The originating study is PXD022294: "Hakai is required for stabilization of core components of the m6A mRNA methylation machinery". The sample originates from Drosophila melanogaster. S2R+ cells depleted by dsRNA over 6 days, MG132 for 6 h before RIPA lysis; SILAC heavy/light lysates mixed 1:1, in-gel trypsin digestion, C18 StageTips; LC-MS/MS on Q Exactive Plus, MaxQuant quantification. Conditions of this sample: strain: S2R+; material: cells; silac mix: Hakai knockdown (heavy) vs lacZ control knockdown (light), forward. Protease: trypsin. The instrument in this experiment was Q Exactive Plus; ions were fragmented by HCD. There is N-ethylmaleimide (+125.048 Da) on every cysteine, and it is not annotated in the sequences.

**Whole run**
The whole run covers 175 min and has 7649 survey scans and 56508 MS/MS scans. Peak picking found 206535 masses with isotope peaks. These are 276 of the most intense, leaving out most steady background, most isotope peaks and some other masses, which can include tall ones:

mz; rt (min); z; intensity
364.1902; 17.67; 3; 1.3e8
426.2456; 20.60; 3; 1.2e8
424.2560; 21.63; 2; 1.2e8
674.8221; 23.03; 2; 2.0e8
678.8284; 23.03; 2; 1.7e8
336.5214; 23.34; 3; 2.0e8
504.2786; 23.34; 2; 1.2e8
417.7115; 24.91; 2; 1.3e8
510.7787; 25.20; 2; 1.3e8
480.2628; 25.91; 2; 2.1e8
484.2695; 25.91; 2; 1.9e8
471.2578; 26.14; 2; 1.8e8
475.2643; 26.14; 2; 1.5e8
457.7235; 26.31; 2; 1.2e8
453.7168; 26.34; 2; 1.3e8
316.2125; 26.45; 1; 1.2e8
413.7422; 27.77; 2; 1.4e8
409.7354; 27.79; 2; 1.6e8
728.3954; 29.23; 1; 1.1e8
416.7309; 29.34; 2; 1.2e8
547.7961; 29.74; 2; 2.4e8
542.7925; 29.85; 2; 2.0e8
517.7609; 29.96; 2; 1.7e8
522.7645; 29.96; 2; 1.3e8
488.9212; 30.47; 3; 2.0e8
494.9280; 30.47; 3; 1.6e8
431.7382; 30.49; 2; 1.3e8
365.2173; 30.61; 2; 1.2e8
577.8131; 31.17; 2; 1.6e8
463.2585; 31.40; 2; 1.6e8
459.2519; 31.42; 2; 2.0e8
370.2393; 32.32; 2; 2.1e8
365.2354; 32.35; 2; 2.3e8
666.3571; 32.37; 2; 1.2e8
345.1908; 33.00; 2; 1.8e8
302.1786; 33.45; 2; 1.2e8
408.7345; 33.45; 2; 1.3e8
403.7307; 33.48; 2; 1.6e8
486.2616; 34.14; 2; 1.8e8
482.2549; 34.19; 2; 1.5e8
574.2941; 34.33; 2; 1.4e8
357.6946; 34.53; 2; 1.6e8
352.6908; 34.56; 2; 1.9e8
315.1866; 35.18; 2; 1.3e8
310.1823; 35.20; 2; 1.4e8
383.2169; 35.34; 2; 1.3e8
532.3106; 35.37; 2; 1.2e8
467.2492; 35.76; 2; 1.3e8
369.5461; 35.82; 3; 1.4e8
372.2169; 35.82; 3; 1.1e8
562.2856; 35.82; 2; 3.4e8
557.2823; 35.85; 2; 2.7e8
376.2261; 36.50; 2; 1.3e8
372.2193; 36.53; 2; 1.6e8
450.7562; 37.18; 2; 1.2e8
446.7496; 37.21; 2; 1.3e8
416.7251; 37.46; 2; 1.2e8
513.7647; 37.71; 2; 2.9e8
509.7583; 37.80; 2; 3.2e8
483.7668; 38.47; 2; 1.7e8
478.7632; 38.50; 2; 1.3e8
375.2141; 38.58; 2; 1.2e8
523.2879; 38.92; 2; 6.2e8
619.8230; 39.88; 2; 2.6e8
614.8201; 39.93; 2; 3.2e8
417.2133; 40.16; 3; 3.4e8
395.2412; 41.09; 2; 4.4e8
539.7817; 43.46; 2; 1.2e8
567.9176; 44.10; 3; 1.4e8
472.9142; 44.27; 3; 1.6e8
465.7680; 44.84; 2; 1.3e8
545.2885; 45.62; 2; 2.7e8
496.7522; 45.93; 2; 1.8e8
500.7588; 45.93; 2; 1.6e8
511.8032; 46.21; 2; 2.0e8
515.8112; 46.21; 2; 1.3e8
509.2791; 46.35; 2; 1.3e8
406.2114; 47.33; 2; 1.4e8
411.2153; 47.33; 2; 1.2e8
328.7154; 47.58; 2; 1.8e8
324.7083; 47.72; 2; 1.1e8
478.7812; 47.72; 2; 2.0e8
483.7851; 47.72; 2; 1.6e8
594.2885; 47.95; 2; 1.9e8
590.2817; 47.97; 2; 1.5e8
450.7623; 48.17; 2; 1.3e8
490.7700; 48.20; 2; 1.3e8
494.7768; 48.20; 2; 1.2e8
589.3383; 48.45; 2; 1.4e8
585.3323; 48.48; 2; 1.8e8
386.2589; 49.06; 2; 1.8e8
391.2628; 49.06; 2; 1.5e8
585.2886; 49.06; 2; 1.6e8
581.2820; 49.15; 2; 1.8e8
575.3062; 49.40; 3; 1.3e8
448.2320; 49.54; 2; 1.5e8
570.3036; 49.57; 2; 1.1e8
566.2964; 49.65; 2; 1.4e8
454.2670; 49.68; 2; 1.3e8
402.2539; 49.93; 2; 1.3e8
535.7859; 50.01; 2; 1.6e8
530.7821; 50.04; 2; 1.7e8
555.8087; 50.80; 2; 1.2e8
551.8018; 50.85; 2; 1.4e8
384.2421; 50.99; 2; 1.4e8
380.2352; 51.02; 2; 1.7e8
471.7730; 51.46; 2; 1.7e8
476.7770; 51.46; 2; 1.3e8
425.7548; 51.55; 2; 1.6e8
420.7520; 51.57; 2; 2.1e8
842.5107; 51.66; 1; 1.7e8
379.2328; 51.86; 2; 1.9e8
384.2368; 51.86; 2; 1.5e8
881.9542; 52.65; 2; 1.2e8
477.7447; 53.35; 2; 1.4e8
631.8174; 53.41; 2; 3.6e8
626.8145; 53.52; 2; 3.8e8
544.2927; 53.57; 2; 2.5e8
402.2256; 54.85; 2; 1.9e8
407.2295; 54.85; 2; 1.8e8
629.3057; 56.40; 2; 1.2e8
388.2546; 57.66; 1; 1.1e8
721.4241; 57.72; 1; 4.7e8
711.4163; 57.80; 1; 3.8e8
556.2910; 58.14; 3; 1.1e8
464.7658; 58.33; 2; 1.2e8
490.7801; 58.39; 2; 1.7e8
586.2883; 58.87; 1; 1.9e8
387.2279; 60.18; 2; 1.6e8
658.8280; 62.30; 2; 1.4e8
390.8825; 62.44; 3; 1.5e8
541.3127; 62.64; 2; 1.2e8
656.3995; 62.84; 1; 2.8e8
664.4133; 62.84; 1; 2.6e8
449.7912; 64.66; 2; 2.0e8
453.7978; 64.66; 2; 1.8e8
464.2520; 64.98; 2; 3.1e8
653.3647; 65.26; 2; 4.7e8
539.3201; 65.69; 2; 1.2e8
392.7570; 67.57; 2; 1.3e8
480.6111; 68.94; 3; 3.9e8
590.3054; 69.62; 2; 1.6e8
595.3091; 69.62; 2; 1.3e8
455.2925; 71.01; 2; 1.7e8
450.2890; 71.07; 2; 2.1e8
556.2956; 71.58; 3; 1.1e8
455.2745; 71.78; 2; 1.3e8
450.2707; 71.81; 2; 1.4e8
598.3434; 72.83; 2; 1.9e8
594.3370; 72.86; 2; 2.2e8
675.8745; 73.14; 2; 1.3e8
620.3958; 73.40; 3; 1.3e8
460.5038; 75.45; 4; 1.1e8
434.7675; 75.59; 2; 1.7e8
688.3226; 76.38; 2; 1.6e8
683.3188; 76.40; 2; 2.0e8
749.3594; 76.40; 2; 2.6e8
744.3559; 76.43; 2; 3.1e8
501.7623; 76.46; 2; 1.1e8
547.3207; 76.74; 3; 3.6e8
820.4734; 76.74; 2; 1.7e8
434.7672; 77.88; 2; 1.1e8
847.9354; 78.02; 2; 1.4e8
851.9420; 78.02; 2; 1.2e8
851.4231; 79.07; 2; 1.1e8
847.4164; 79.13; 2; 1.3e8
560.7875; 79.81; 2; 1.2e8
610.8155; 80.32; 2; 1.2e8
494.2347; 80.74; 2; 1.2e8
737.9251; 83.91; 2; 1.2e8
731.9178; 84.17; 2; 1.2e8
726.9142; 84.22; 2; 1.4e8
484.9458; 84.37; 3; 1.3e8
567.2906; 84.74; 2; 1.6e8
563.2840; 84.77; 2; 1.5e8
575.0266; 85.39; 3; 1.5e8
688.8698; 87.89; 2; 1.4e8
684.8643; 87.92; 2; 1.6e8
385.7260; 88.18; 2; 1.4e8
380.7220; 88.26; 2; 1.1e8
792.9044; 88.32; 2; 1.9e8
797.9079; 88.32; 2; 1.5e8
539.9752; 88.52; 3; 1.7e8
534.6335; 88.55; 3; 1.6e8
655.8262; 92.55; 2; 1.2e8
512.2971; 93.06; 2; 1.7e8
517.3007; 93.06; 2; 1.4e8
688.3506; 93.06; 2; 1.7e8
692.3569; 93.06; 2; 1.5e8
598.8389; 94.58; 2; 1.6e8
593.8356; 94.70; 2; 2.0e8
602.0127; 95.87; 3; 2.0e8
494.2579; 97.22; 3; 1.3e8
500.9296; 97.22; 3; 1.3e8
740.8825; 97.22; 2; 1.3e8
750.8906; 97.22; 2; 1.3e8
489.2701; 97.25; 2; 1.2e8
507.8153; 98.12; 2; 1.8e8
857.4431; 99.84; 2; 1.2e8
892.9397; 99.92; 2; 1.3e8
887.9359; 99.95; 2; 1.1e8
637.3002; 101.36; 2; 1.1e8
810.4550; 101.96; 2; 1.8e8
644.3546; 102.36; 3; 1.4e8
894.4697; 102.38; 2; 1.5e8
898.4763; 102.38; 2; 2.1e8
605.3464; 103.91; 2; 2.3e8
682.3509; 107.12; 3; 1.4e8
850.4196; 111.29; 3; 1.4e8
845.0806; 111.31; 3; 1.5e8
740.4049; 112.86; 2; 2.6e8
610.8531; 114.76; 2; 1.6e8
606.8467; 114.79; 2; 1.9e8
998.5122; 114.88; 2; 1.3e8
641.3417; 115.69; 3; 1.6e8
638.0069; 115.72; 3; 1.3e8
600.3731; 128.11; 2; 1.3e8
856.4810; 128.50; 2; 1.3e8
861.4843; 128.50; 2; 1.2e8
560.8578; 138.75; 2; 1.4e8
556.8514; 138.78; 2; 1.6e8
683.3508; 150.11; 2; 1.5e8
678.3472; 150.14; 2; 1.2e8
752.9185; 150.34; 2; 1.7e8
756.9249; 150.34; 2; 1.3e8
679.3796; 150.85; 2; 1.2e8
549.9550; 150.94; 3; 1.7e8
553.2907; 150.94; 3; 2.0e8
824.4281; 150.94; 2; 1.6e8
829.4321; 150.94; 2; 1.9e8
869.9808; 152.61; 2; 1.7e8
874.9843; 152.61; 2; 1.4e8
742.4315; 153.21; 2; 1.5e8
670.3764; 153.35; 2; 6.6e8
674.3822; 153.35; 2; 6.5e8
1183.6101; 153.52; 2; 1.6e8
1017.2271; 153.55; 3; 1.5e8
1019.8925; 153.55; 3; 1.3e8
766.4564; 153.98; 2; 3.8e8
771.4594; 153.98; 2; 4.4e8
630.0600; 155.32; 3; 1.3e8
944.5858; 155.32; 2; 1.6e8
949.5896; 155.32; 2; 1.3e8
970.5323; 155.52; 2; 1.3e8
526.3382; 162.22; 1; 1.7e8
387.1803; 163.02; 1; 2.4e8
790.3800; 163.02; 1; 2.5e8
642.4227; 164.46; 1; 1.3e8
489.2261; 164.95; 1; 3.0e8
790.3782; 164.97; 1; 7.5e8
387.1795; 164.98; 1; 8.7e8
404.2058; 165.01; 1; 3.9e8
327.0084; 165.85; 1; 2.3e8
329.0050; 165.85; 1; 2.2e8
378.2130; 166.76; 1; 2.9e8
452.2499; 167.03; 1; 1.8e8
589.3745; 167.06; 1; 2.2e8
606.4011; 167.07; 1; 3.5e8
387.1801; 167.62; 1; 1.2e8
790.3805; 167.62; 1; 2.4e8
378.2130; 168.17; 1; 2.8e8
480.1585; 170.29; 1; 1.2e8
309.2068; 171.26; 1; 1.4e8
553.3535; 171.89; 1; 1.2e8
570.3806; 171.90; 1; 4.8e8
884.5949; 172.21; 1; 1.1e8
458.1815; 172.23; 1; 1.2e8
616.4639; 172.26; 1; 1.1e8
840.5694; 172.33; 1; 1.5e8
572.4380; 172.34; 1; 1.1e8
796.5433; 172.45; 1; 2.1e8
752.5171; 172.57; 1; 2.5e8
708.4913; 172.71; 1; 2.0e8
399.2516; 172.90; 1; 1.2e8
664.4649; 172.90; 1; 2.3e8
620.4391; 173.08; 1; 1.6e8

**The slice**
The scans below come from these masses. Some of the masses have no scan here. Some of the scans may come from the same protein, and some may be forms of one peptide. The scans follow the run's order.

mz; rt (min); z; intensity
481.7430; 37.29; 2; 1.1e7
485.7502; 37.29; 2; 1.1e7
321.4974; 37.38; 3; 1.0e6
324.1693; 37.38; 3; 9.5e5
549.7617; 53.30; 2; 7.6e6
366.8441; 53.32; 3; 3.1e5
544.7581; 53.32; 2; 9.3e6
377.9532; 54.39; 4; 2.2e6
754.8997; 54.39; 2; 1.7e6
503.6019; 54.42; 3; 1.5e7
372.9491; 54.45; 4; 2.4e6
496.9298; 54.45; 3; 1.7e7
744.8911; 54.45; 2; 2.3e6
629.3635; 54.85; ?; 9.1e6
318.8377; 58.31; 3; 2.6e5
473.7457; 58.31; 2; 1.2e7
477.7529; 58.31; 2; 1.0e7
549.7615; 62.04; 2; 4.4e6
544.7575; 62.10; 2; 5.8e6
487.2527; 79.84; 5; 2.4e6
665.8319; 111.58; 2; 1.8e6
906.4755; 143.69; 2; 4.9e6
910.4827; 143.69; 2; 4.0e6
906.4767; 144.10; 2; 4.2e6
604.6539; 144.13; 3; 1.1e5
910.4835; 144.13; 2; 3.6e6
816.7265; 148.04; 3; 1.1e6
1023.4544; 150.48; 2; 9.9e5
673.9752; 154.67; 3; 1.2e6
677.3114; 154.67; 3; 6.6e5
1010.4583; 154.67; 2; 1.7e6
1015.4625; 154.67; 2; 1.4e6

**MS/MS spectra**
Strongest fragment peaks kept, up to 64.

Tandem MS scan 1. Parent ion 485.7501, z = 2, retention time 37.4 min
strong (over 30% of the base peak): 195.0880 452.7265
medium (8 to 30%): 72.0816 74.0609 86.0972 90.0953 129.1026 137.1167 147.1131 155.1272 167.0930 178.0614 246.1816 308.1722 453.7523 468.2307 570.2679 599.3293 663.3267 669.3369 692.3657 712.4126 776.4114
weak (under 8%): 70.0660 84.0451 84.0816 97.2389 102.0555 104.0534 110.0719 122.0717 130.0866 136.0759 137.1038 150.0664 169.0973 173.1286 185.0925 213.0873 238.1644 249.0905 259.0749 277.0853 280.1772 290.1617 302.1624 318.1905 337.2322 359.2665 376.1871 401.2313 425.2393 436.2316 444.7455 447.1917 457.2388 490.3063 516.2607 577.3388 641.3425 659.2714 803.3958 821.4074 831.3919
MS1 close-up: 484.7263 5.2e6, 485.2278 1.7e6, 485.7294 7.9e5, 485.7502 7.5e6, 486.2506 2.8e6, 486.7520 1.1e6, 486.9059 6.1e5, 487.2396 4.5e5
Candidate: GHIFDVM(ox)K(+8), confident
Source protein: Malic enzyme (Men-b, Q9VB69)
Annotation:
  72.0816 immonium V
  86.0972 immonium L/I
  104.0534 immonium M
  110.0719 immonium H
  137.1167 y1-H2O
  155.1272 y1
  167.0930 a2
  195.0880 b2
  238.1644 y2-CH4SO
  280.1772 a3
  290.1617 b3-H2O
  302.1624 y2
  308.1722 b3
  337.2322 y3-CH4SO
  376.1871 internal IFD
  401.2313 y3
  425.2393 y7-CH4SO^2+
  453.7523 parent-CH4SO^2+
  457.2388 y7^2+
  516.2607 y4
  570.2679 b5
  599.3293 y5-CH4SO
  641.3425 a6
  663.3267 y5
  669.3369 b6
  712.4126 y6-CH4SO
  776.4114 y6

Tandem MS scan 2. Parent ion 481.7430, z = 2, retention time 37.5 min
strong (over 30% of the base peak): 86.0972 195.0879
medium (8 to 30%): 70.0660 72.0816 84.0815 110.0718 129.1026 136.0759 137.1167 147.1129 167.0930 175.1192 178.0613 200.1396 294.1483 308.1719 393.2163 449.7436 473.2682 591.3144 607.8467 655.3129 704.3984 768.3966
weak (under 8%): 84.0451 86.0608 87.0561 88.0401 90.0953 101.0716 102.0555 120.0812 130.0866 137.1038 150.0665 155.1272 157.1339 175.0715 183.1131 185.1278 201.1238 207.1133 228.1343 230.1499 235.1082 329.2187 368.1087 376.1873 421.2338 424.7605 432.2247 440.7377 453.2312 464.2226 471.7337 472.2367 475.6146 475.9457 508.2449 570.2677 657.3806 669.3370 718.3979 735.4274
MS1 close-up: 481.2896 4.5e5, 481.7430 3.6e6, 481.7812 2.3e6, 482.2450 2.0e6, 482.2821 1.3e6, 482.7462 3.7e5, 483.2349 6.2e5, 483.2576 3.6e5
Relative to scan 1, this peptide measures about 8.01 Da lighter. Shared peaks include that scan's b2, b3, b5 and b6. Moved by the same mass: scan 1's y1 to 147.1129, y2 to 294.1483, y3 to 393.2163, y4 to 508.2449, y5 to 655.3129.
Candidate: GHIFDVM(ox)K, confident
Source protein: Malic enzyme (Men-b, Q9VB69)
Annotation:
  72.0816 immonium V
  84.0815 immonium K-NH3
  86.0972 immonium L/I
  88.0401 immonium D
  110.0718 immonium H
  120.0812 immonium F
  129.1026 y1-H2O
  130.0866 y1-NH3
  147.1129 y1
  167.0930 a2
  195.0879 b2
  230.1499 y2-CH4SO
  294.1483 y2
  308.1719 b3
  329.2187 y3-CH4SO
  376.1873 y3-NH3
  393.2163 y3
  421.2338 y7-CH4SO^2+
  449.7436 parent-CH4SO^2+
  453.2312 y7^2+
  508.2449 y4
  570.2677 b5
  591.3144 y5-CH4SO
  655.3129 y5
  669.3370 b6
  704.3984 y6-CH4SO
  768.3966 y6

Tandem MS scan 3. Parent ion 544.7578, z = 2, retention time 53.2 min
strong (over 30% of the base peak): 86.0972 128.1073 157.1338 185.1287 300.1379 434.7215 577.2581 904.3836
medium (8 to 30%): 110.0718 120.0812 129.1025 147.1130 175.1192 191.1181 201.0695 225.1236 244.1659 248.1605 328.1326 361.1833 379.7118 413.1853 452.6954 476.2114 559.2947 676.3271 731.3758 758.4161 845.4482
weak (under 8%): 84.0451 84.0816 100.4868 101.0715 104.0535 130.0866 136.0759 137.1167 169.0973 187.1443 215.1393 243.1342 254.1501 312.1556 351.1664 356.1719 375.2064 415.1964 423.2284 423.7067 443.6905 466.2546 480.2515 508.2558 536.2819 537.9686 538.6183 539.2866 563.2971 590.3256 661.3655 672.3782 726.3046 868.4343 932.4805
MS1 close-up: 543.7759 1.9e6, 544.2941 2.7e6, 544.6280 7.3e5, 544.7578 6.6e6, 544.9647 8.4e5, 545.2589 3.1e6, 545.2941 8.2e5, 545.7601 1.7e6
Candidate: AICVTDGER, confident
Source protein: Malic enzyme (Men-b, Q9VB69)
Annotation:
  84.0451 immonium E-H2O
  86.0972 immonium L/I
  157.1338 a2
  175.1192 y1
  185.1287 b2
  300.1379 internal CV-CO
  328.1326 internal CV
  361.1833 y3
  413.1853 b3
  443.6905 y7-H2O^2+
  452.6954 y7^2+
  476.2114 y4
  577.2581 y5
  676.3271 y6
  904.3836 y7

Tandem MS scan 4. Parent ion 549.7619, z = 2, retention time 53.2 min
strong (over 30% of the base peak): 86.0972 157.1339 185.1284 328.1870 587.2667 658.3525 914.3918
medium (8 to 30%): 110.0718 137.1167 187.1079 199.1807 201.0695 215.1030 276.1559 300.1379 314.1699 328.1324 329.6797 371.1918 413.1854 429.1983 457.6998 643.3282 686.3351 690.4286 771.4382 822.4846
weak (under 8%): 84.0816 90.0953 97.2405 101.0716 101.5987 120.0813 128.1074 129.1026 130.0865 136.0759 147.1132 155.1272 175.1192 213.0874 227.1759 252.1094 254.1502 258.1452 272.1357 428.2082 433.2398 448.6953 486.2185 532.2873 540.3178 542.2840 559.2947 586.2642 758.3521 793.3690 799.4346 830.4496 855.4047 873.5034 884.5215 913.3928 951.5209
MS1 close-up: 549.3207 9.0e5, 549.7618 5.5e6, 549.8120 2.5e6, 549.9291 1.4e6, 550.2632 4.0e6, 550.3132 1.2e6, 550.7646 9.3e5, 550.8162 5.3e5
Relative to scan 3, the neutral mass is about 10.01 Da heavier. The peaks in common include scan 3's b2 and b3. Moved by the same mass, divided by the ion's charge: that scan's y3 to 371.1918, y4 to 486.2185, y5 to 587.2667, y6 to 686.3351, y7^2+ to 457.6998.
Candidate: AICVTDGER(+10), confident
Source protein: Malic enzyme (Men-b, Q9VB69)
Annotation:
  86.0972 immonium L/I
  157.1339 a2
  185.1284 b2
  300.1379 internal CV-CO
  314.1699 y2
  328.1324 internal CV
  371.1918 y3
  413.1854 b3
  448.6953 y7-H2O^2+
  457.6998 y7^2+
  486.2185 y4
  587.2667 y5
  686.3351 y6
  914.3918 b8

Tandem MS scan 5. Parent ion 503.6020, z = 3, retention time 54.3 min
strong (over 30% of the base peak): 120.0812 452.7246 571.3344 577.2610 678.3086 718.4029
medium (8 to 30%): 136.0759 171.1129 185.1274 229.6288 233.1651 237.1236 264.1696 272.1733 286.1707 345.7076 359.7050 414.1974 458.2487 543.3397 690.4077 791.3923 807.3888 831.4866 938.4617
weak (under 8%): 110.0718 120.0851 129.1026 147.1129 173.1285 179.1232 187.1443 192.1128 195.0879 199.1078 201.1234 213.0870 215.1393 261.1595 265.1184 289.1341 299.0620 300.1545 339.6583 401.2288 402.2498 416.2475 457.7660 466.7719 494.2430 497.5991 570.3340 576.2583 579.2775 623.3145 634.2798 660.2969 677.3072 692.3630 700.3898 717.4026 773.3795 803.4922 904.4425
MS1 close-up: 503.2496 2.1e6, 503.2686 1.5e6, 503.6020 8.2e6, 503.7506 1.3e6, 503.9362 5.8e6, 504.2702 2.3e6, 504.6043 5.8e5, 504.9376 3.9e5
Candidate: R(+10)PHGLFITYNDR(+10), confident
Source protein: Malic enzyme (Men-b, Q9VB69)
Annotation:
  110.0718 immonium H
  120.0812 immonium F
  136.0759 immonium Y
  171.1129 internal GL
  185.1274 y1
  187.1443 internal IT-CO
  192.1128 b3-H2O^2+
  195.0879 internal HG
  215.1393 internal IT
  229.6288 b4^2+
  233.1651 internal LF-CO
  237.1236 internal TY-CO
  261.1595 internal LF
  264.1696 b2
  265.1184 internal TY
  286.1707 b5^2+
  289.1341 y4^2+
  300.1545 y2
  339.6583 y5^2+
  359.7050 b6^2+
  401.2288 b3
  414.1974 y3
  416.2475 b7^2+
  457.7660 b8-H2O^2+
  458.2487 b4
  466.7719 b8^2+
  497.5991 parent-H2O^3+
  543.3397 a5
  571.3344 b5
  577.2610 y4
  623.3145 y10^2+
  660.2969 y5-H2O
  678.3086 y5
  690.4077 a6
  700.3898 b6-H2O
  718.4029 b6
  773.3795 y6-H2O
  791.3923 y6
  803.4922 a7
  831.4866 b7
  938.4617 y7

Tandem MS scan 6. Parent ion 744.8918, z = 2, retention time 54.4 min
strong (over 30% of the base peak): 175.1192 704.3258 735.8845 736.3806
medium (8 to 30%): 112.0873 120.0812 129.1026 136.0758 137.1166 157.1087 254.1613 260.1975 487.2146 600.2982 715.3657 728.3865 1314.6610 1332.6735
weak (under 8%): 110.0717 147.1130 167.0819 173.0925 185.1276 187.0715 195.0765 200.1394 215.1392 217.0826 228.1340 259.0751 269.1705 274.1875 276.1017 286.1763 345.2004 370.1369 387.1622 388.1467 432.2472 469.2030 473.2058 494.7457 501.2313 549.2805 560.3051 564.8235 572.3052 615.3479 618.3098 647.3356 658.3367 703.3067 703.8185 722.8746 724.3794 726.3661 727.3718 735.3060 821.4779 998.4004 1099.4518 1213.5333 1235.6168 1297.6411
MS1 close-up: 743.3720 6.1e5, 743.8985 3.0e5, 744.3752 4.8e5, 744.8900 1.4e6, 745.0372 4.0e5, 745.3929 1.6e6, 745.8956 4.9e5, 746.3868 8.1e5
Candidate: RPHGLFITYNDR, probable
Source protein: Malic enzyme (Men-b, Q9VB69)
Annotation:
  110.0717 immonium H
  112.0873 immonium R-NH3
  120.0812 immonium F
  136.0758 immonium Y
  157.1087 y1-H2O
  175.1192 y1
  215.1392 internal IT
  254.1613 b2
  387.1622 y3-NH3
  618.3098 y10^2+
  735.8845 parent-H2O^2+
  736.3806 parent-NH3^2+
  821.4779 b7
  1235.6168 y10
  1297.6411 b11-NH3
  1314.6610 b11
  1332.6735 y11

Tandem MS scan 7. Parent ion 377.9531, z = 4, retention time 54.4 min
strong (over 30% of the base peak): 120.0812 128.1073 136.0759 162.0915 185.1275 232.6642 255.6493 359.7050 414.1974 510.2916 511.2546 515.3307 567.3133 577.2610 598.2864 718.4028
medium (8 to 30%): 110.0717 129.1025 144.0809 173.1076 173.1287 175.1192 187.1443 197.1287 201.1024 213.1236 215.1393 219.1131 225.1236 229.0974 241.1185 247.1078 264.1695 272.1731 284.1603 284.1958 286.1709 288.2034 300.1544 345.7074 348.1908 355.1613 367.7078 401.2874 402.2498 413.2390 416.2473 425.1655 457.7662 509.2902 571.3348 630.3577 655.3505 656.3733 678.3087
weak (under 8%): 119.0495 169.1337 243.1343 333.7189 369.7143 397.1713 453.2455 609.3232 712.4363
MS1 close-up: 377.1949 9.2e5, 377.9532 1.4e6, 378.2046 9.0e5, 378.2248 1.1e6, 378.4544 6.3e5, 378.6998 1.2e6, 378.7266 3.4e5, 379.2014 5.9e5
Same neutral mass as scan 5, at another charge and at about the same time. Shared peaks include that scan's b6, b6^2+, b7^2+, y1, y2, y3, y4 and y5.
Candidate: R(+10)PHGLFITYNDR(+10), confident
Source protein: Malic enzyme (Men-b, Q9VB69)
Annotation:
  110.0717 immonium H
  120.0812 immonium F
  136.0759 immonium Y
  185.1275 y1
  264.1695 b2
  286.1709 b5^2+
  300.1544 y2
  359.7050 b6^2+
  397.1713 y3-NH3
  414.1974 y3
  416.2473 b7^2+
  457.7662 b8-H2O^2+
  571.3348 b5
  577.2610 y4
  678.3087 y5
  718.4028 b6

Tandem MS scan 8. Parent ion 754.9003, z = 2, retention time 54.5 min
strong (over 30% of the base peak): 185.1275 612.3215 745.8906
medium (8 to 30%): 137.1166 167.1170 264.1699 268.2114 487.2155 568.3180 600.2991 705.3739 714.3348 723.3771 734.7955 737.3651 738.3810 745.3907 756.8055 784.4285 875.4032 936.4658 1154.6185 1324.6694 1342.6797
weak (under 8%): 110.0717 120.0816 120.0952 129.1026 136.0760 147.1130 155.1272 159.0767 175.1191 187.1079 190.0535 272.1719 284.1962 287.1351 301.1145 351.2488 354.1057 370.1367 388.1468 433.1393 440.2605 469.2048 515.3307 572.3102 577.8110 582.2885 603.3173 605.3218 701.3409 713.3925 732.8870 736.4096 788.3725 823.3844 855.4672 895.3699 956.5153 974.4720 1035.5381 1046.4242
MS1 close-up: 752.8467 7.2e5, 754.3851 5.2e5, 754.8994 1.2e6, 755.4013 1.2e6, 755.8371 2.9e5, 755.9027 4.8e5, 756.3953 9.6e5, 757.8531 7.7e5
Candidate: R(+10)PHGLFITYNDR(+10), unlikely
Source protein: Malic enzyme (Men-b, Q9VB69), if the peptide is right
Annotation:
  110.0717 immonium H
  120.0816 immonium F
  136.0760 immonium Y
  167.1170 y1-H2O
  185.1275 y1
  264.1699 b2
  605.3218 b10^2+
  745.8906 parent-H2O^2+
  1324.6694 b11
  1342.6797 y11

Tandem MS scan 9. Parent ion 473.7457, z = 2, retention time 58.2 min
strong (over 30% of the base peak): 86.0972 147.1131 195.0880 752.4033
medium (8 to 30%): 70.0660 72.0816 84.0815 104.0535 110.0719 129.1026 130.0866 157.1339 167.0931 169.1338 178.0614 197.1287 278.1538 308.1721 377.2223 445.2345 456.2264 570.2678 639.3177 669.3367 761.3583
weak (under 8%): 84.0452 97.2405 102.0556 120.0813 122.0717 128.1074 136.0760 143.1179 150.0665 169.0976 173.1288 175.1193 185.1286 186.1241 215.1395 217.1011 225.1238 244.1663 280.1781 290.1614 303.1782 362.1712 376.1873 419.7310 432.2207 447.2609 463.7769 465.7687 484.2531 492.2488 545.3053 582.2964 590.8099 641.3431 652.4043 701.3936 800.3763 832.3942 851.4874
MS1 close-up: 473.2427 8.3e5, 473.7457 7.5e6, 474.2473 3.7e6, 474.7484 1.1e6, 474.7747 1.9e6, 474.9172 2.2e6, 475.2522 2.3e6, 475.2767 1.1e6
Against scan 2, the neutral mass is about 15.99 Da lighter. The peaks in common include that scan's b2, b3, b5, b6 and y1. Shifted by that mass: that scan's y2 to 278.1538, y3 to 377.2223, y4 to 492.2488, y5 to 639.3177, y6 to 752.4033.
Candidate: GHIFDVMK, confident
Source protein: Malic enzyme (Men-b, Q9VB69)
Annotation:
  72.0816 immonium V
  84.0815 immonium K-NH3
  86.0972 immonium L/I
  104.0535 immonium M
  110.0719 immonium H
  120.0813 immonium F
  129.1026 y1-H2O
  130.0866 y1-NH3
  147.1131 y1
  167.0931 a2
  195.0880 b2
  278.1538 y2
  280.1781 a3
  290.1614 b3-H2O
  308.1721 b3
  362.1712 internal FDV
  376.1873 internal IFD
  377.2223 y3
  445.2345 y7^2+
  492.2488 y4
  570.2678 b5
  639.3177 y5
  641.3431 a6
  669.3367 b6
  752.4033 y6
  800.3763 b7

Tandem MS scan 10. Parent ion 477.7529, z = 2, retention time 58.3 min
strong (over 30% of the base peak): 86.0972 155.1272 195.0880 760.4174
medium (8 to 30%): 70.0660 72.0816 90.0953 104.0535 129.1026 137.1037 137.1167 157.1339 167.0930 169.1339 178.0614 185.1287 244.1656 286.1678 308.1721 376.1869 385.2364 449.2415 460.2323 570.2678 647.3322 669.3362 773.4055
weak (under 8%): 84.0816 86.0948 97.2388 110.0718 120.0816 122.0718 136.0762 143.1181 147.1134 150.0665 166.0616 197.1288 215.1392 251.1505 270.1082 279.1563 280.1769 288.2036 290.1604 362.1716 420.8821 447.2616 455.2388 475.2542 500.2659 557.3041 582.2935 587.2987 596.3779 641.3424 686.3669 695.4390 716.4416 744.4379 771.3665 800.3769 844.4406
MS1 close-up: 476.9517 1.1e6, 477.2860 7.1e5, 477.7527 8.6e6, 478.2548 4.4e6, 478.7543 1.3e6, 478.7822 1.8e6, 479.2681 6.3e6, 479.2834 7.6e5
Relative to scan 9, the neutral mass is about 8.01 Da heavier. The peaks in common include scan 9's b2, b3, b5, b6 and b7. Shifted by that mass: that scan's y1 to 155.1272, y2 to 286.1678, y3 to 385.2364, y4 to 500.2659, y5 to 647.3322.
Candidate: GHIFDVMK(+8), confident
Source protein: Malic enzyme (Men-b, Q9VB69)
Annotation:
  72.0816 immonium V
  86.0972 immonium L/I
  104.0535 immonium M
  110.0718 immonium H
  120.0816 immonium F
  137.1167 y1-H2O
  155.1272 y1
  167.0930 a2
  195.0880 b2
  251.1505 internal HI
  280.1769 a3
  286.1678 y2
  290.1604 b3-H2O
  308.1721 b3
  362.1716 internal FDV
  376.1869 internal IFD
  385.2364 y3
  449.2415 y7^2+
  455.2388 b4
  475.2542 internal IFDV
  500.2659 y4
  570.2678 b5
  641.3424 a6
  647.3322 y5
  669.3362 b6
  760.4174 y6
  800.3769 b7

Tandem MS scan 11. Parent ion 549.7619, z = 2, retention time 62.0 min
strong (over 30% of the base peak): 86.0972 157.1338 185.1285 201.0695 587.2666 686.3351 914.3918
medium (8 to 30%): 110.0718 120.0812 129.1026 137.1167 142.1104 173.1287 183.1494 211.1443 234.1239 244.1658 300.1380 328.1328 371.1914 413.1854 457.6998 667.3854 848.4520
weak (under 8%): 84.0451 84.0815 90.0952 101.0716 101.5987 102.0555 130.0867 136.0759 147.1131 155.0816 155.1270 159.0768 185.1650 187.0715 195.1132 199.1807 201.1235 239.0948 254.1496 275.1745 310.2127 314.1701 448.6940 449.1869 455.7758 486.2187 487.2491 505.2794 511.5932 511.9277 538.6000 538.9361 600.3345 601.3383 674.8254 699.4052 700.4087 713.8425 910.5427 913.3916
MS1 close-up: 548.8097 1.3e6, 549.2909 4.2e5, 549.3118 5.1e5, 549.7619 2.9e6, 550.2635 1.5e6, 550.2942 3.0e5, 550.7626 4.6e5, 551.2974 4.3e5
The same precursor as scan 4, but 9 min later. Shared peaks include scan 4's b3, b8, y2, y3, y4, y5, y6 and y7^2+.
Candidate: AICVTDGER(+10), confident
Source protein: Malic enzyme (Men-b, Q9VB69)
Annotation:
  84.0451 immonium E-H2O
  86.0972 immonium L/I
  102.0555 immonium E
  157.1338 a2
  159.0768 internal GE-CO
  173.1287 internal VT-CO
  185.1285 b2
  187.0715 internal GE
  201.1235 internal VT
  300.1380 internal CV-CO
  314.1701 y2
  328.1328 internal CV
  371.1914 y3
  413.1854 b3
  448.6940 y7-H2O^2+
  449.1869 y7-NH3^2+
  457.6998 y7^2+
  486.2187 y4
  587.2666 y5
  686.3351 y6
  914.3918 b8

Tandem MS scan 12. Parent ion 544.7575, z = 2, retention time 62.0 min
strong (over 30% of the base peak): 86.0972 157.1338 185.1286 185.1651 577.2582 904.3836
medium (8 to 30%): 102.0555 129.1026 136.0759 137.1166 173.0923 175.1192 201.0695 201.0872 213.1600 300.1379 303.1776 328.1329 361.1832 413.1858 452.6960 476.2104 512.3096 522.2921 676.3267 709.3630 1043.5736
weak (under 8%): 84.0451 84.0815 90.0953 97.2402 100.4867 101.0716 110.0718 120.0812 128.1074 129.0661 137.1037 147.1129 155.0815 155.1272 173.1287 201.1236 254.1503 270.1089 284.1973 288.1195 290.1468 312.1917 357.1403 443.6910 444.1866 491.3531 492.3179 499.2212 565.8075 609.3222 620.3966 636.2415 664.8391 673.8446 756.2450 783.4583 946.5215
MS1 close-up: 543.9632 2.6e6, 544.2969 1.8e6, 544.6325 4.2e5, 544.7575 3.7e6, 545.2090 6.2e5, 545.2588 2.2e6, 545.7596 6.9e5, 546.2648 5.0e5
The same precursor as scan 3, but 9 min later. Recurring here: that scan's b3, y1, y3, y4, y5, y6, y7 and y7^2+.
Candidate: AICVTDGER, confident
Source protein: Malic enzyme (Men-b, Q9VB69)
Annotation:
  84.0451 immonium E-H2O
  86.0972 immonium L/I
  102.0555 immonium E
  157.1338 a2
  173.1287 internal VT-CO
  175.1192 y1
  185.1286 b2
  201.1236 internal VT
  300.1379 internal CV-CO
  328.1329 internal CV
  361.1832 y3
  413.1858 b3
  443.6910 y7-H2O^2+
  444.1866 y7-NH3^2+
  452.6960 y7^2+
  476.2104 y4
  577.2582 y5
  676.3267 y6
  904.3836 y7

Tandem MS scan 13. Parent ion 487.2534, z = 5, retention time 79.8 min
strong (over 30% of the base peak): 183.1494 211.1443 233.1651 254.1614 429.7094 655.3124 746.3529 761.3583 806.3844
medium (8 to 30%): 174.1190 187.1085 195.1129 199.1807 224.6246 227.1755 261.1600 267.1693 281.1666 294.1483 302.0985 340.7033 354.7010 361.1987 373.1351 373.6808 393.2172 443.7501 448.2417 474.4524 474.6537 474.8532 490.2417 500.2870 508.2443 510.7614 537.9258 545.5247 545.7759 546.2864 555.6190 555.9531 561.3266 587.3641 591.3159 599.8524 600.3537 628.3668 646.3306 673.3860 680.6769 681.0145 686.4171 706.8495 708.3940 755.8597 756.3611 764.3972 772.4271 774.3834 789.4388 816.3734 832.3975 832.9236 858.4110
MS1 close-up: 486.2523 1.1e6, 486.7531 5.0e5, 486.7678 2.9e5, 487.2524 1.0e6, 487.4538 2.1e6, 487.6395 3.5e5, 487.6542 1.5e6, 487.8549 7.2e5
Compared with scan 2, the neutral mass is about 1469.76 Da heavier. The peaks in common include scan 2's y2, y3, y4 and y5.
Candidate: RPHGLFITYNDRGHIFDVM(ox)K, confident
Source protein: Malic enzyme (Men-b, Q9VB69)
Annotation:
  187.1085 b3-H2O^2+
  224.6246 b4^2+
  254.1614 b2
  281.1666 b5^2+
  294.1483 y2
  354.7010 b6^2+
  393.2172 y3
  448.2417 b4
  474.4524 parent-CH4SO^5+
  474.6537 parent-CH4SO^5+ isotope
  474.8532 parent-CH4SO^5+ 2nd isotope
  508.2443 y4
  537.9258 y13^3+
  555.6190 b14^3+
  555.9531 b14^3+ isotope
  561.3266 b5
  591.3159 b10-H2O^2+
  655.3124 y5
  680.6769 b17^3+
  681.0145 b17^3+ isotope
  708.3940 b6
  755.8597 y12^2+
  756.3611 y12^2+ isotope
  764.3972 b13^2+
  774.3834 y13-CH4SO^2+
  806.3844 y13^2+
  832.9236 b14^2+

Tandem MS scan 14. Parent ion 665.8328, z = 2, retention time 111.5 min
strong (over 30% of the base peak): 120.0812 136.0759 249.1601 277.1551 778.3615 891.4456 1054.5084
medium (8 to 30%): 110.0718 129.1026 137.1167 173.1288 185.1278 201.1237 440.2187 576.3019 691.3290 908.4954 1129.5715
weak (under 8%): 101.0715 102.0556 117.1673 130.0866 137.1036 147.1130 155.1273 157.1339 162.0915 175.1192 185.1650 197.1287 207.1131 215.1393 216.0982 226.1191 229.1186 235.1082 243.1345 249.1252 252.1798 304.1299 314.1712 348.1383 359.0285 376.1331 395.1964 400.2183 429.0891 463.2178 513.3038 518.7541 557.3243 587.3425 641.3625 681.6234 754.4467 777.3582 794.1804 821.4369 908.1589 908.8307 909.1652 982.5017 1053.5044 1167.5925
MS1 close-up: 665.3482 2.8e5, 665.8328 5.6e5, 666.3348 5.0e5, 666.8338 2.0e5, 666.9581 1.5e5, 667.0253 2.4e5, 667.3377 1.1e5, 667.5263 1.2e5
Candidate: YLYLSDLYDR(+10), confident
Source protein: Malic enzyme (Men-b, Q9VB69)
Annotation:
  136.0759 immonium Y
  173.1288 internal LS-CO
  185.1278 y1
  201.1237 internal LS
  229.1186 internal DL
  249.1601 a2
  277.1551 b2
  440.2187 b3
  463.2178 y3
  518.7541 y8-H2O^2+
  576.3019 y4
  691.3290 y5
  778.3615 y6
  891.4456 y7
  1054.5084 y8
  1167.5925 y9

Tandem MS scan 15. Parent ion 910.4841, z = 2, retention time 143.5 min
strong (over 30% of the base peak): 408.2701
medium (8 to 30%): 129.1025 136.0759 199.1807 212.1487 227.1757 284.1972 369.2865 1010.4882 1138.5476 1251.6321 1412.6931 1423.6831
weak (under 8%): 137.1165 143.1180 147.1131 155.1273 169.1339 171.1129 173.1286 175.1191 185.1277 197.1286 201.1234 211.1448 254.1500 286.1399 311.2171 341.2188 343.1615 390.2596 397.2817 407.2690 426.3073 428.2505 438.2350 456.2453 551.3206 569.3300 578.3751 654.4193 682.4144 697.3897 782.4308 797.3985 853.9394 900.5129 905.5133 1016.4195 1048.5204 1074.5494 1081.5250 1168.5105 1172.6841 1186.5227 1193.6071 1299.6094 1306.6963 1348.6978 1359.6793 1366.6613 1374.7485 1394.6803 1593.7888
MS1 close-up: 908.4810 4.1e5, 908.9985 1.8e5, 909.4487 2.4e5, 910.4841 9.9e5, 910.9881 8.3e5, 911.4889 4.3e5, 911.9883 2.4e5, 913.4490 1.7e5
Candidate: ILGLGDLGACGM(ox)GIPVGK(+8), confident
Source protein: Malic enzyme (Men-b, Q9VB69)
Annotation:
  137.1165 y1-H2O
  143.1180 internal LG-CO
  155.1273 y1
  169.1339 internal PV-CO
  171.1129 internal LG
  197.1286 internal PV
  199.1807 a2
  211.1448 internal IP
  212.1487 y2
  227.1757 b2
  254.1500 internal PVG
  284.1972 b3
  286.1399 internal LGD
  311.2171 y3
  341.2188 internal LGLG
  343.1615 internal GLGD
  369.2865 a4
  390.2596 y4-H2O
  397.2817 b4
  408.2701 y4
  551.3206 b6-H2O
  569.3300 b6
  578.3751 y6
  654.4193 a7
  682.4144 b7
  782.4308 y8
  797.3985 y16^2+
  853.9394 y17^2+
  1010.4882 y9
  1074.5494 y11-CH4SO
  1081.5250 y10
  1138.5476 y11
  1251.6321 y12
  1299.6094 b13
  1348.6978 b14-CH4SO
  1359.6793 y14-CH4SO
  1366.6613 y13
  1394.6803 b14-H2O
  1412.6931 b14
  1423.6831 y14
  1593.7888 y16

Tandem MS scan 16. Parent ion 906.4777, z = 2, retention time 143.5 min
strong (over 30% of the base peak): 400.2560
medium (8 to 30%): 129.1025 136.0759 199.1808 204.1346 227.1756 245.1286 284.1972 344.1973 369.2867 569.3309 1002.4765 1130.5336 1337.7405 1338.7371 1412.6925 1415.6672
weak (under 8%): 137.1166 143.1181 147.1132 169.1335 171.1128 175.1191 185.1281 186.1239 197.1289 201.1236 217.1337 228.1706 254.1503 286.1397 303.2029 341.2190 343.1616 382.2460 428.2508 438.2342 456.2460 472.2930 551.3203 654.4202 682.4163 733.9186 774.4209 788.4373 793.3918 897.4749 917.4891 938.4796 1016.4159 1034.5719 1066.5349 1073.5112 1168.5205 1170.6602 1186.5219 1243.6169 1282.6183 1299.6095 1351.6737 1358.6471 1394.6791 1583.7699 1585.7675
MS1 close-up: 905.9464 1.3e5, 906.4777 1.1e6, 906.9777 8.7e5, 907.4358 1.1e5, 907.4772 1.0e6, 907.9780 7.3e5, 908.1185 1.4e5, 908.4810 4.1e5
Relative to scan 15, the neutral mass is about 8.01 Da lighter. Recurring here: scan 15's b2, b3, b6, b7, b13 and b14. Shifted by that mass: scan 15's y1 to 147.1132, y2 to 204.1346, y3 to 303.2029, y4 to 400.2560, y8 to 774.4209.
Candidate: ILGLGDLGACGM(ox)GIPVGK, confident
Source protein: Malic enzyme (Men-b, Q9VB69)
Annotation:
  129.1025 y1-H2O
  143.1181 internal LG-CO
  147.1132 y1
  169.1335 internal PV-CO
  171.1128 internal LG
  186.1239 y2-H2O
  197.1289 internal PV
  199.1808 a2
  204.1346 y2
  227.1756 b2
  254.1503 internal PVG
  284.1972 b3
  286.1397 internal LGD
  303.2029 y3
  341.2190 internal LGLG
  343.1616 internal GLGD
  382.2460 y4-H2O
  400.2560 y4
  551.3203 b6-H2O
  569.3309 b6
  654.4202 a7
  682.4163 b7
  774.4209 y8
  793.3918 y16^2+
  897.4749 parent-H2O^2+
  938.4796 y9-CH4SO
  1002.4765 y9
  1066.5349 y11-CH4SO
  1073.5112 y10
  1130.5336 y11
  1243.6169 y12
  1299.6095 b13
  1351.6737 y14-CH4SO
  1358.6471 y13
  1394.6791 b14-H2O
  1412.6925 b14
  1415.6672 y14
  1585.7675 y16

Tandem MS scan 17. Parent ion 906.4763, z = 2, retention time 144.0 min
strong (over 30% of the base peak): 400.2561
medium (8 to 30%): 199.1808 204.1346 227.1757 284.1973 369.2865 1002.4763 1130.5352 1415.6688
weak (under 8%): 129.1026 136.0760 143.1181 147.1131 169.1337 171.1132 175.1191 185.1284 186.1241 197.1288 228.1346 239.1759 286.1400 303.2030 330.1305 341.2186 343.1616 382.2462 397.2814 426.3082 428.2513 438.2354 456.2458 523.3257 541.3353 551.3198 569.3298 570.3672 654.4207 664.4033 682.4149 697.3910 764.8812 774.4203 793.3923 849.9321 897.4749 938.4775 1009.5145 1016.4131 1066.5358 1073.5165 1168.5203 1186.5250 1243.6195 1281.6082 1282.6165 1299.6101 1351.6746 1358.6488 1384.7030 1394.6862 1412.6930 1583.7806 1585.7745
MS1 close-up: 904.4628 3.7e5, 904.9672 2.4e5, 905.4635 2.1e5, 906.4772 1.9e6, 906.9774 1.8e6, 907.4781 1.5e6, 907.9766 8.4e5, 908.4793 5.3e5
The same precursor as scan 16 and at about the same time. Recurring here: that scan's y9, y10, y11, y12, y13, y14, y16 and y16^2+.
Candidate: ILGLGDLGACGM(ox)GIPVGK, confident
Source protein: Malic enzyme (Men-b, Q9VB69)
Annotation:
  129.1026 y1-H2O
  143.1181 internal LG-CO
  147.1131 y1
  169.1337 internal PV-CO
  171.1132 internal LG
  186.1241 y2-H2O
  197.1288 internal PV
  199.1808 a2
  204.1346 y2
  227.1757 b2
  228.1346 internal GLG
  284.1973 b3
  286.1400 internal LGD
  303.2030 y3
  341.2186 internal LGLG
  343.1616 internal GLGD
  369.2865 a4
  382.2462 y4-H2O
  397.2814 b4
  400.2561 y4
  541.3353 a6
  551.3198 b6-H2O
  569.3298 b6
  570.3672 y6
  654.4207 a7
  664.4033 b7-H2O
  682.4149 b7
  764.8812 y15^2+
  774.4203 y8
  793.3923 y16^2+
  849.9321 y17^2+
  897.4749 parent-H2O^2+
  938.4775 y9-CH4SO
  1002.4763 y9
  1009.5145 y10-CH4SO
  1066.5358 y11-CH4SO
  1073.5165 y10
  1130.5352 y11
  1243.6195 y12
  1281.6082 b13-H2O
  1282.6165 b13-H2O isotope
  1299.6101 b13
  1351.6746 y14-CH4SO
  1358.6488 y13
  1384.7030 a14
  1394.6862 b14-H2O
  1412.6930 b14
  1415.6688 y14
  1585.7745 y16

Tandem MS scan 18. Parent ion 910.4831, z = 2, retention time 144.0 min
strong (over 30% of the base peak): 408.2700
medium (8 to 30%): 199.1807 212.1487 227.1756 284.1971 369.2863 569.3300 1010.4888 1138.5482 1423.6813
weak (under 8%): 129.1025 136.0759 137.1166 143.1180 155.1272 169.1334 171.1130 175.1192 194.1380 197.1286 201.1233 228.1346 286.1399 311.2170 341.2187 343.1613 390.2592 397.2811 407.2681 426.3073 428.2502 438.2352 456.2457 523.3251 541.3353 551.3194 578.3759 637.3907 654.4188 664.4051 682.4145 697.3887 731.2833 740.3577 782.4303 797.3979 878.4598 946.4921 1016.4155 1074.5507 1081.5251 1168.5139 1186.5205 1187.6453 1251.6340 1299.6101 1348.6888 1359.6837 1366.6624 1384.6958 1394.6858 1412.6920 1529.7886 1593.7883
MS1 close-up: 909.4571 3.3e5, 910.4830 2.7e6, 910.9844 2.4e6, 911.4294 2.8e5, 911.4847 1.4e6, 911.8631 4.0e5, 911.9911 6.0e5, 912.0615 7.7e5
The same precursor as scan 15. Recurring here: that scan's y9, y10, y11, y12, y13, y14, y16 and y16^2+.
Candidate: ILGLGDLGACGM(ox)GIPVGK(+8), confident
Source protein: Malic enzyme (Men-b, Q9VB69)
Annotation:
  137.1166 y1-H2O
  143.1180 internal LG-CO
  155.1272 y1
  169.1334 internal PV-CO
  171.1130 internal LG
  194.1380 y2-H2O
  197.1286 internal PV
  199.1807 a2
  212.1487 y2
  227.1756 b2
  228.1346 internal GLG
  284.1971 b3
  286.1399 internal LGD
  311.2170 y3
  341.2187 internal LGLG
  343.1613 internal GLGD
  369.2863 a4
  390.2592 y4-H2O
  397.2811 b4
  408.2700 y4
  541.3353 a6
  551.3194 b6-H2O
  569.3300 b6
  578.3759 y6
  654.4188 a7
  664.4051 b7-H2O
  682.4145 b7
  782.4303 y8
  797.3979 y16^2+
  946.4921 y9-CH4SO
  1010.4888 y9
  1074.5507 y11-CH4SO
  1081.5251 y10
  1138.5482 y11
  1251.6340 y12
  1299.6101 b13
  1348.6888 b14-CH4SO
  1359.6837 y14-CH4SO
  1366.6624 y13
  1384.6958 a14
  1394.6858 b14-H2O
  1412.6920 b14
  1423.6813 y14
  1529.7886 y16-CH4SO
  1593.7883 y16

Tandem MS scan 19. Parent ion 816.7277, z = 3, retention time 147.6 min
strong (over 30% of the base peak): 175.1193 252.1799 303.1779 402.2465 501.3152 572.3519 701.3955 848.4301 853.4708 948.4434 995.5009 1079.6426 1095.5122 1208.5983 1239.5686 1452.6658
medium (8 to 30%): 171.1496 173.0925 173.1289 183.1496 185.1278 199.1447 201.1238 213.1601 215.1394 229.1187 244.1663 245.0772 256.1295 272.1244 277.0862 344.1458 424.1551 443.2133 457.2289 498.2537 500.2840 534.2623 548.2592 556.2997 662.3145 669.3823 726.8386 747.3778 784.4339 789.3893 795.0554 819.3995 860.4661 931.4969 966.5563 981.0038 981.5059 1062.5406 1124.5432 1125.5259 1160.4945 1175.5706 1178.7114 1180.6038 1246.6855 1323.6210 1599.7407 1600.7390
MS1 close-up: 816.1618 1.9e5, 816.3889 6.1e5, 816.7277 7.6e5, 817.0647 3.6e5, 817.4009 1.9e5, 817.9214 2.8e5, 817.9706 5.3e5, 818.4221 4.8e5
Candidate: VVGREYDEFIDEFM(ox)EAVVQR via the M+1 peak, confident
Source protein: Malic enzyme (Men-b, Q9VB69)
Annotation:
  171.1496 a2
  175.1193 y1
  199.1447 b2
  201.1238 internal ID-CO
  229.1187 internal ID
  245.0772 internal DE
  277.0862 internal M(ox)E
  303.1779 y2
  402.2465 y3
  424.1551 internal EFM(ox)
  498.2537 y8^2+
  501.3152 y4
  548.2592 b9^2+
  572.3519 y5
  662.3145 b11^2+
  701.3955 y6
  726.8386 b12^2+
  784.4339 y7-CH4SO
  795.0554 parent-CH4SO^3+
  819.3995 b7
  848.4301 y7
  931.4969 y8-CH4SO
  948.4434 b8
  995.5009 y8
  1095.5122 b9
  1124.5432 y9
  1175.5706 y10-CH4SO
  1180.6038 a10
  1208.5983 b10
  1239.5686 y10
  1323.6210 b11
  1452.6658 b12
  1599.7407 b13
  1600.7390 b13 isotope

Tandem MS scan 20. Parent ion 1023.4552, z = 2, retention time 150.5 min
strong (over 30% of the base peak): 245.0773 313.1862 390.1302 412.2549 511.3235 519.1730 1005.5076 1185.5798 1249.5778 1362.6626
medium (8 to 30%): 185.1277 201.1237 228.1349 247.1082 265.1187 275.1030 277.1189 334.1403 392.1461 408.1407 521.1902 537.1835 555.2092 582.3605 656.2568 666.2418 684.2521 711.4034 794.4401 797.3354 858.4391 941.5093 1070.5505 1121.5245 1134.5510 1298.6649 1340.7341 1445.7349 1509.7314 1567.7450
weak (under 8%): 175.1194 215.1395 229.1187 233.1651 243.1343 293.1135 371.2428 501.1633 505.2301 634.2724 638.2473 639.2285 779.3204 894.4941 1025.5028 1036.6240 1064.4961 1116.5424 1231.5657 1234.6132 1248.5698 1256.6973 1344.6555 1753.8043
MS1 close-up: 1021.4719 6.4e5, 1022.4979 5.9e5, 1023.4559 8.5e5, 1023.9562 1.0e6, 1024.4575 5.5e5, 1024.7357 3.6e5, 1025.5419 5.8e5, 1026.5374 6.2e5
Candidate: EYDEFIDEFM(ox)EAVVQR(+10), confident
Source protein: Malic enzyme (Men-b, Q9VB69)
Annotation:
  185.1277 y1
  201.1237 internal ID-CO
  228.1349 internal VQ
  229.1187 internal ID
  245.0773 internal DE
  265.1187 a2
  275.1030 b2-H2O
  277.1189 internal EF
  293.1135 b2
  313.1862 y2
  390.1302 b3-H2O
  392.1461 internal DEF
  408.1407 b3
  412.2549 y3
  505.2301 internal DEFI
  511.3235 y4
  519.1730 b4-H2O
  537.1835 b4
  555.2092 internal YDEF
  582.3605 y5
  656.2568 a5
  666.2418 b5-H2O
  684.2521 b5
  711.4034 y6
  779.3204 b6-H2O
  794.4401 y7-CH4SO
  797.3354 b6
  858.4391 y7
  941.5093 y8-CH4SO
  1005.5076 y8
  1070.5505 y9-CH4SO
  1116.5424 y9-H2O
  1134.5510 y9
  1185.5798 y10-CH4SO
  1231.5657 y10-H2O
  1249.5778 y10
  1298.6649 y11-CH4SO
  1344.6555 y11-H2O
  1362.6626 y11
  1445.7349 y12-CH4SO
  1509.7314 y12
  1753.8043 y14

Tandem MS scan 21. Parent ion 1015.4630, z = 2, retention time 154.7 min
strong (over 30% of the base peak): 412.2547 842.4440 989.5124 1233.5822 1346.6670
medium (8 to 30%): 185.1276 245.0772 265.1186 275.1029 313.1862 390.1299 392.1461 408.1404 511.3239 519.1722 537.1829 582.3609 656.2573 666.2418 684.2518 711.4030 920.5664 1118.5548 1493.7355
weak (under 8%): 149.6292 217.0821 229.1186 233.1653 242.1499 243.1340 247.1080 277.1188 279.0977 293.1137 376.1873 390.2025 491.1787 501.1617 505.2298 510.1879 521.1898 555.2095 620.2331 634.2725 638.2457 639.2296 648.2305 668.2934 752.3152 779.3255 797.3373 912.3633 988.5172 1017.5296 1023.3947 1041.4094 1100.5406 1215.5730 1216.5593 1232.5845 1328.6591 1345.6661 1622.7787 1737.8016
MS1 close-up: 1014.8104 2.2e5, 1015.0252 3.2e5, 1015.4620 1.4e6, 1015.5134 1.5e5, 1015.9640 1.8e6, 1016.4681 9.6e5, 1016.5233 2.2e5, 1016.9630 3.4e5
Against scan 20, this peptide measures about 15.98 Da lighter. Recurring here: scan 20's b5, b6, y1, y2, y3, y4, y5 and y6. Shifted by that mass: that scan's y7 to 842.4440, y8 to 989.5124, y9 to 1118.5548, y10 to 1233.5822, y11 to 1346.6670.
Candidate: EYDEFIDEFMEAVVQR(+10), confident
Source protein: Malic enzyme (Men-b, Q9VB69)
Annotation:
  185.1276 y1
  217.0821 internal DE-CO
  229.1186 internal ID
  245.0772 internal DE
  265.1186 a2
  275.1029 b2-H2O
  277.1188 internal EF
  279.0977 internal YD
  293.1137 b2
  313.1862 y2
  376.1873 internal FID
  390.1299 b3-H2O
  390.2025 internal EFI
  392.1461 internal DEF
  408.1404 b3
  412.2547 y3
  505.2298 internal DEFI
  511.3239 y4
  519.1722 b4-H2O
  537.1829 b4
  555.2095 internal YDEF
  582.3609 y5
  656.2573 a5
  666.2418 b5-H2O
  684.2518 b5
  711.4030 y6
  779.3255 b6-H2O
  797.3373 b6
  842.4440 y7
  912.3633 b7
  989.5124 y8
  1023.3947 b8-H2O
  1041.4094 b8
  1100.5406 y9-H2O
  1118.5548 y9
  1215.5730 y10-H2O
  1216.5593 y10-NH3
  1233.5822 y10
  1328.6591 y11-H2O
  1346.6670 y11
  1493.7355 y12
  1622.7787 y13
  1737.8016 y14

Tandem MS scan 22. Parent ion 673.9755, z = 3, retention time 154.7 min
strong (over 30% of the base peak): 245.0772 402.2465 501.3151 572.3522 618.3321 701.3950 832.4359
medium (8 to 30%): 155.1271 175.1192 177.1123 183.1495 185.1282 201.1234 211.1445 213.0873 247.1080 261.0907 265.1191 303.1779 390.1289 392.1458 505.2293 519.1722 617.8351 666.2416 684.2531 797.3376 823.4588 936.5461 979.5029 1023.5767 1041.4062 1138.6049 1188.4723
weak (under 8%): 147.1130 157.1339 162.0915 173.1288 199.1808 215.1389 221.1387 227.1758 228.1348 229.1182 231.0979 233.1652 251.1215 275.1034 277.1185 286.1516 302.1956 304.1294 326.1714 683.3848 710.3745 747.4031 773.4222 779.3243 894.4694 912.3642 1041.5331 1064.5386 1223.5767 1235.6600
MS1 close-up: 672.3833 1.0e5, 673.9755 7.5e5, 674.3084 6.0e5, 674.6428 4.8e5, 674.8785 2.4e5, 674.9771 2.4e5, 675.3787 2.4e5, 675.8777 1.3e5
Compared with scan 21, this peptide measures about 10.01 Da lighter. The peaks in common include scan 21's b5, b6, b7 and b8. Moved by the same mass: that scan's y1 to 175.1192, y2 to 303.1779, y3 to 402.2465, y4 to 501.3151, y5 to 572.3522.
Candidate: EYDEFIDEFMEAVVQR, confident
Source protein: Malic enzyme (Men-b, Q9VB69)
Annotation:
  175.1192 y1
  201.1234 internal ID-CO
  228.1348 internal VQ
  229.1182 internal ID
  245.0772 internal DE
  261.0907 internal ME
  265.1191 a2
  275.1034 b2-H2O
  277.1185 internal EF
  286.1516 y2-NH3
  303.1779 y2
  390.1289 b3-H2O
  392.1458 internal DEF
  402.2465 y3
  501.3151 y4
  505.2293 internal DEFI
  519.1722 b4-H2O
  572.3522 y5
  666.2416 b5-H2O
  683.3848 y6-H2O
  684.2531 b5
  701.3950 y6
  779.3243 b6-H2O
  797.3376 b6
  832.4359 y7
  912.3642 b7
  979.5029 y8
  1041.4062 b8
  1188.4723 b9
  1223.5767 y10

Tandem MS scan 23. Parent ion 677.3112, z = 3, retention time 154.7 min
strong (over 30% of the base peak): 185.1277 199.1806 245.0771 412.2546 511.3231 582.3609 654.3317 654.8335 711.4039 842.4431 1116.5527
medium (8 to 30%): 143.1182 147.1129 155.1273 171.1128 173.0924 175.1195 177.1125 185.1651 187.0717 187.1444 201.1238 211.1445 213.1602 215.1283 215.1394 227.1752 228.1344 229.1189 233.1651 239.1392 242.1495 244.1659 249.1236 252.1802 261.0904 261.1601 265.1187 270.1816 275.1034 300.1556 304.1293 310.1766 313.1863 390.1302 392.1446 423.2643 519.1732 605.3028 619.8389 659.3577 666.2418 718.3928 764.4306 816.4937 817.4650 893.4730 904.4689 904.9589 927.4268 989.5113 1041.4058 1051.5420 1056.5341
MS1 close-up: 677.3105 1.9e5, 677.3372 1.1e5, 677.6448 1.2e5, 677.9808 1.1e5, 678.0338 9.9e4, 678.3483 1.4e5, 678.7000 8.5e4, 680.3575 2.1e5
Same neutral mass as scan 21, in a different charge state and at about the same time. The peaks in common include scan 21's y1, y2, y3, y4, y5, y6, y7 and y8.
Candidate: EYDEFIDEFMEAVVQR(+10), confident
Source protein: Malic enzyme (Men-b, Q9VB69)
Annotation:
  185.1277 y1
  265.1187 a2
  270.1816 internal AVV
  275.1034 b2-H2O
  300.1556 internal EAV
  313.1863 y2
  390.1302 b3-H2O
  392.1446 internal DEF
  412.2546 y3
  511.3231 y4
  519.1732 b4-H2O
  582.3609 y5
  666.2418 b5-H2O
  711.4039 y6
  842.4431 y7
  989.5113 y8
  1041.4058 b8

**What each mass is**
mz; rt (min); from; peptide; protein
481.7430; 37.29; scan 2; GHIFDVM(ox)K; Men-b
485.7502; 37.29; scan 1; GHIFDVM(ox)K(+8); Men-b
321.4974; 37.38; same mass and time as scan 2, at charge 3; GHIFDVM(ox)K; Men-b
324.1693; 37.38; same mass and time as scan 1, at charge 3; GHIFDVM(ox)K(+8); Men-b
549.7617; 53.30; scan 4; AICVTDGER(+10); Men-b
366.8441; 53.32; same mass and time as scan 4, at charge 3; AICVTDGER(+10); Men-b
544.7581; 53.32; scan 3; AICVTDGER; Men-b
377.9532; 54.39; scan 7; R(+10)PHGLFITYNDR(+10); Men-b
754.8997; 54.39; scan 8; R(+10)PHGLFITYNDR(+10) (only a guess); Men-b, if the peptide is right
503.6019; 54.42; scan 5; R(+10)PHGLFITYNDR(+10); Men-b
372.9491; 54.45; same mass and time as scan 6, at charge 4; RPHGLFITYNDR; Men-b
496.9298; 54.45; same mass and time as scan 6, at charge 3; RPHGLFITYNDR; Men-b
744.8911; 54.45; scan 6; RPHGLFITYNDR; Men-b
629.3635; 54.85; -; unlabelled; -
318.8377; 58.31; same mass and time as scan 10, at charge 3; GHIFDVMK(+8); Men-b
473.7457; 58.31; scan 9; GHIFDVMK; Men-b
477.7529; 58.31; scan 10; GHIFDVMK(+8); Men-b
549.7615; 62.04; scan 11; AICVTDGER(+10); Men-b
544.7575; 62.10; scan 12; AICVTDGER; Men-b
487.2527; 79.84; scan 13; RPHGLFITYNDRGHIFDVM(ox)K; Men-b
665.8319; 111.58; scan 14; YLYLSDLYDR(+10); Men-b
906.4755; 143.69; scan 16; ILGLGDLGACGM(ox)GIPVGK; Men-b
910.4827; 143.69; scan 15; ILGLGDLGACGM(ox)GIPVGK(+8); Men-b
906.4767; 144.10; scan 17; ILGLGDLGACGM(ox)GIPVGK; Men-b
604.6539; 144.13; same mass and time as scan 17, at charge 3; ILGLGDLGACGM(ox)GIPVGK; Men-b
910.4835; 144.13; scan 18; ILGLGDLGACGM(ox)GIPVGK(+8); Men-b
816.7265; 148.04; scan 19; VVGREYDEFIDEFM(ox)EAVVQR via the M+1 peak; Men-b
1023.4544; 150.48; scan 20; EYDEFIDEFM(ox)EAVVQR(+10); Men-b
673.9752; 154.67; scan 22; EYDEFIDEFMEAVVQR; Men-b
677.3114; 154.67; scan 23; EYDEFIDEFMEAVVQR(+10); Men-b
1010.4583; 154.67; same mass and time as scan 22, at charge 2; EYDEFIDEFMEAVVQR; Men-b
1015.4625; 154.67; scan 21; EYDEFIDEFMEAVVQR(+10); Men-b

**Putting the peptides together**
- Scans 1, 2, 3, 4, 5, 6, 7, 9, 10, 11, 12, 13, 14, 15, 16, 17, 18, 19, 20, 21, 22 and 23: 8 peptides of Malic enzyme (Men-b, Q9VB69). These scans cover residues 110-119, 157-176, 185-211 and 254-273 of its 617 residues. Scan 8 may belong here too.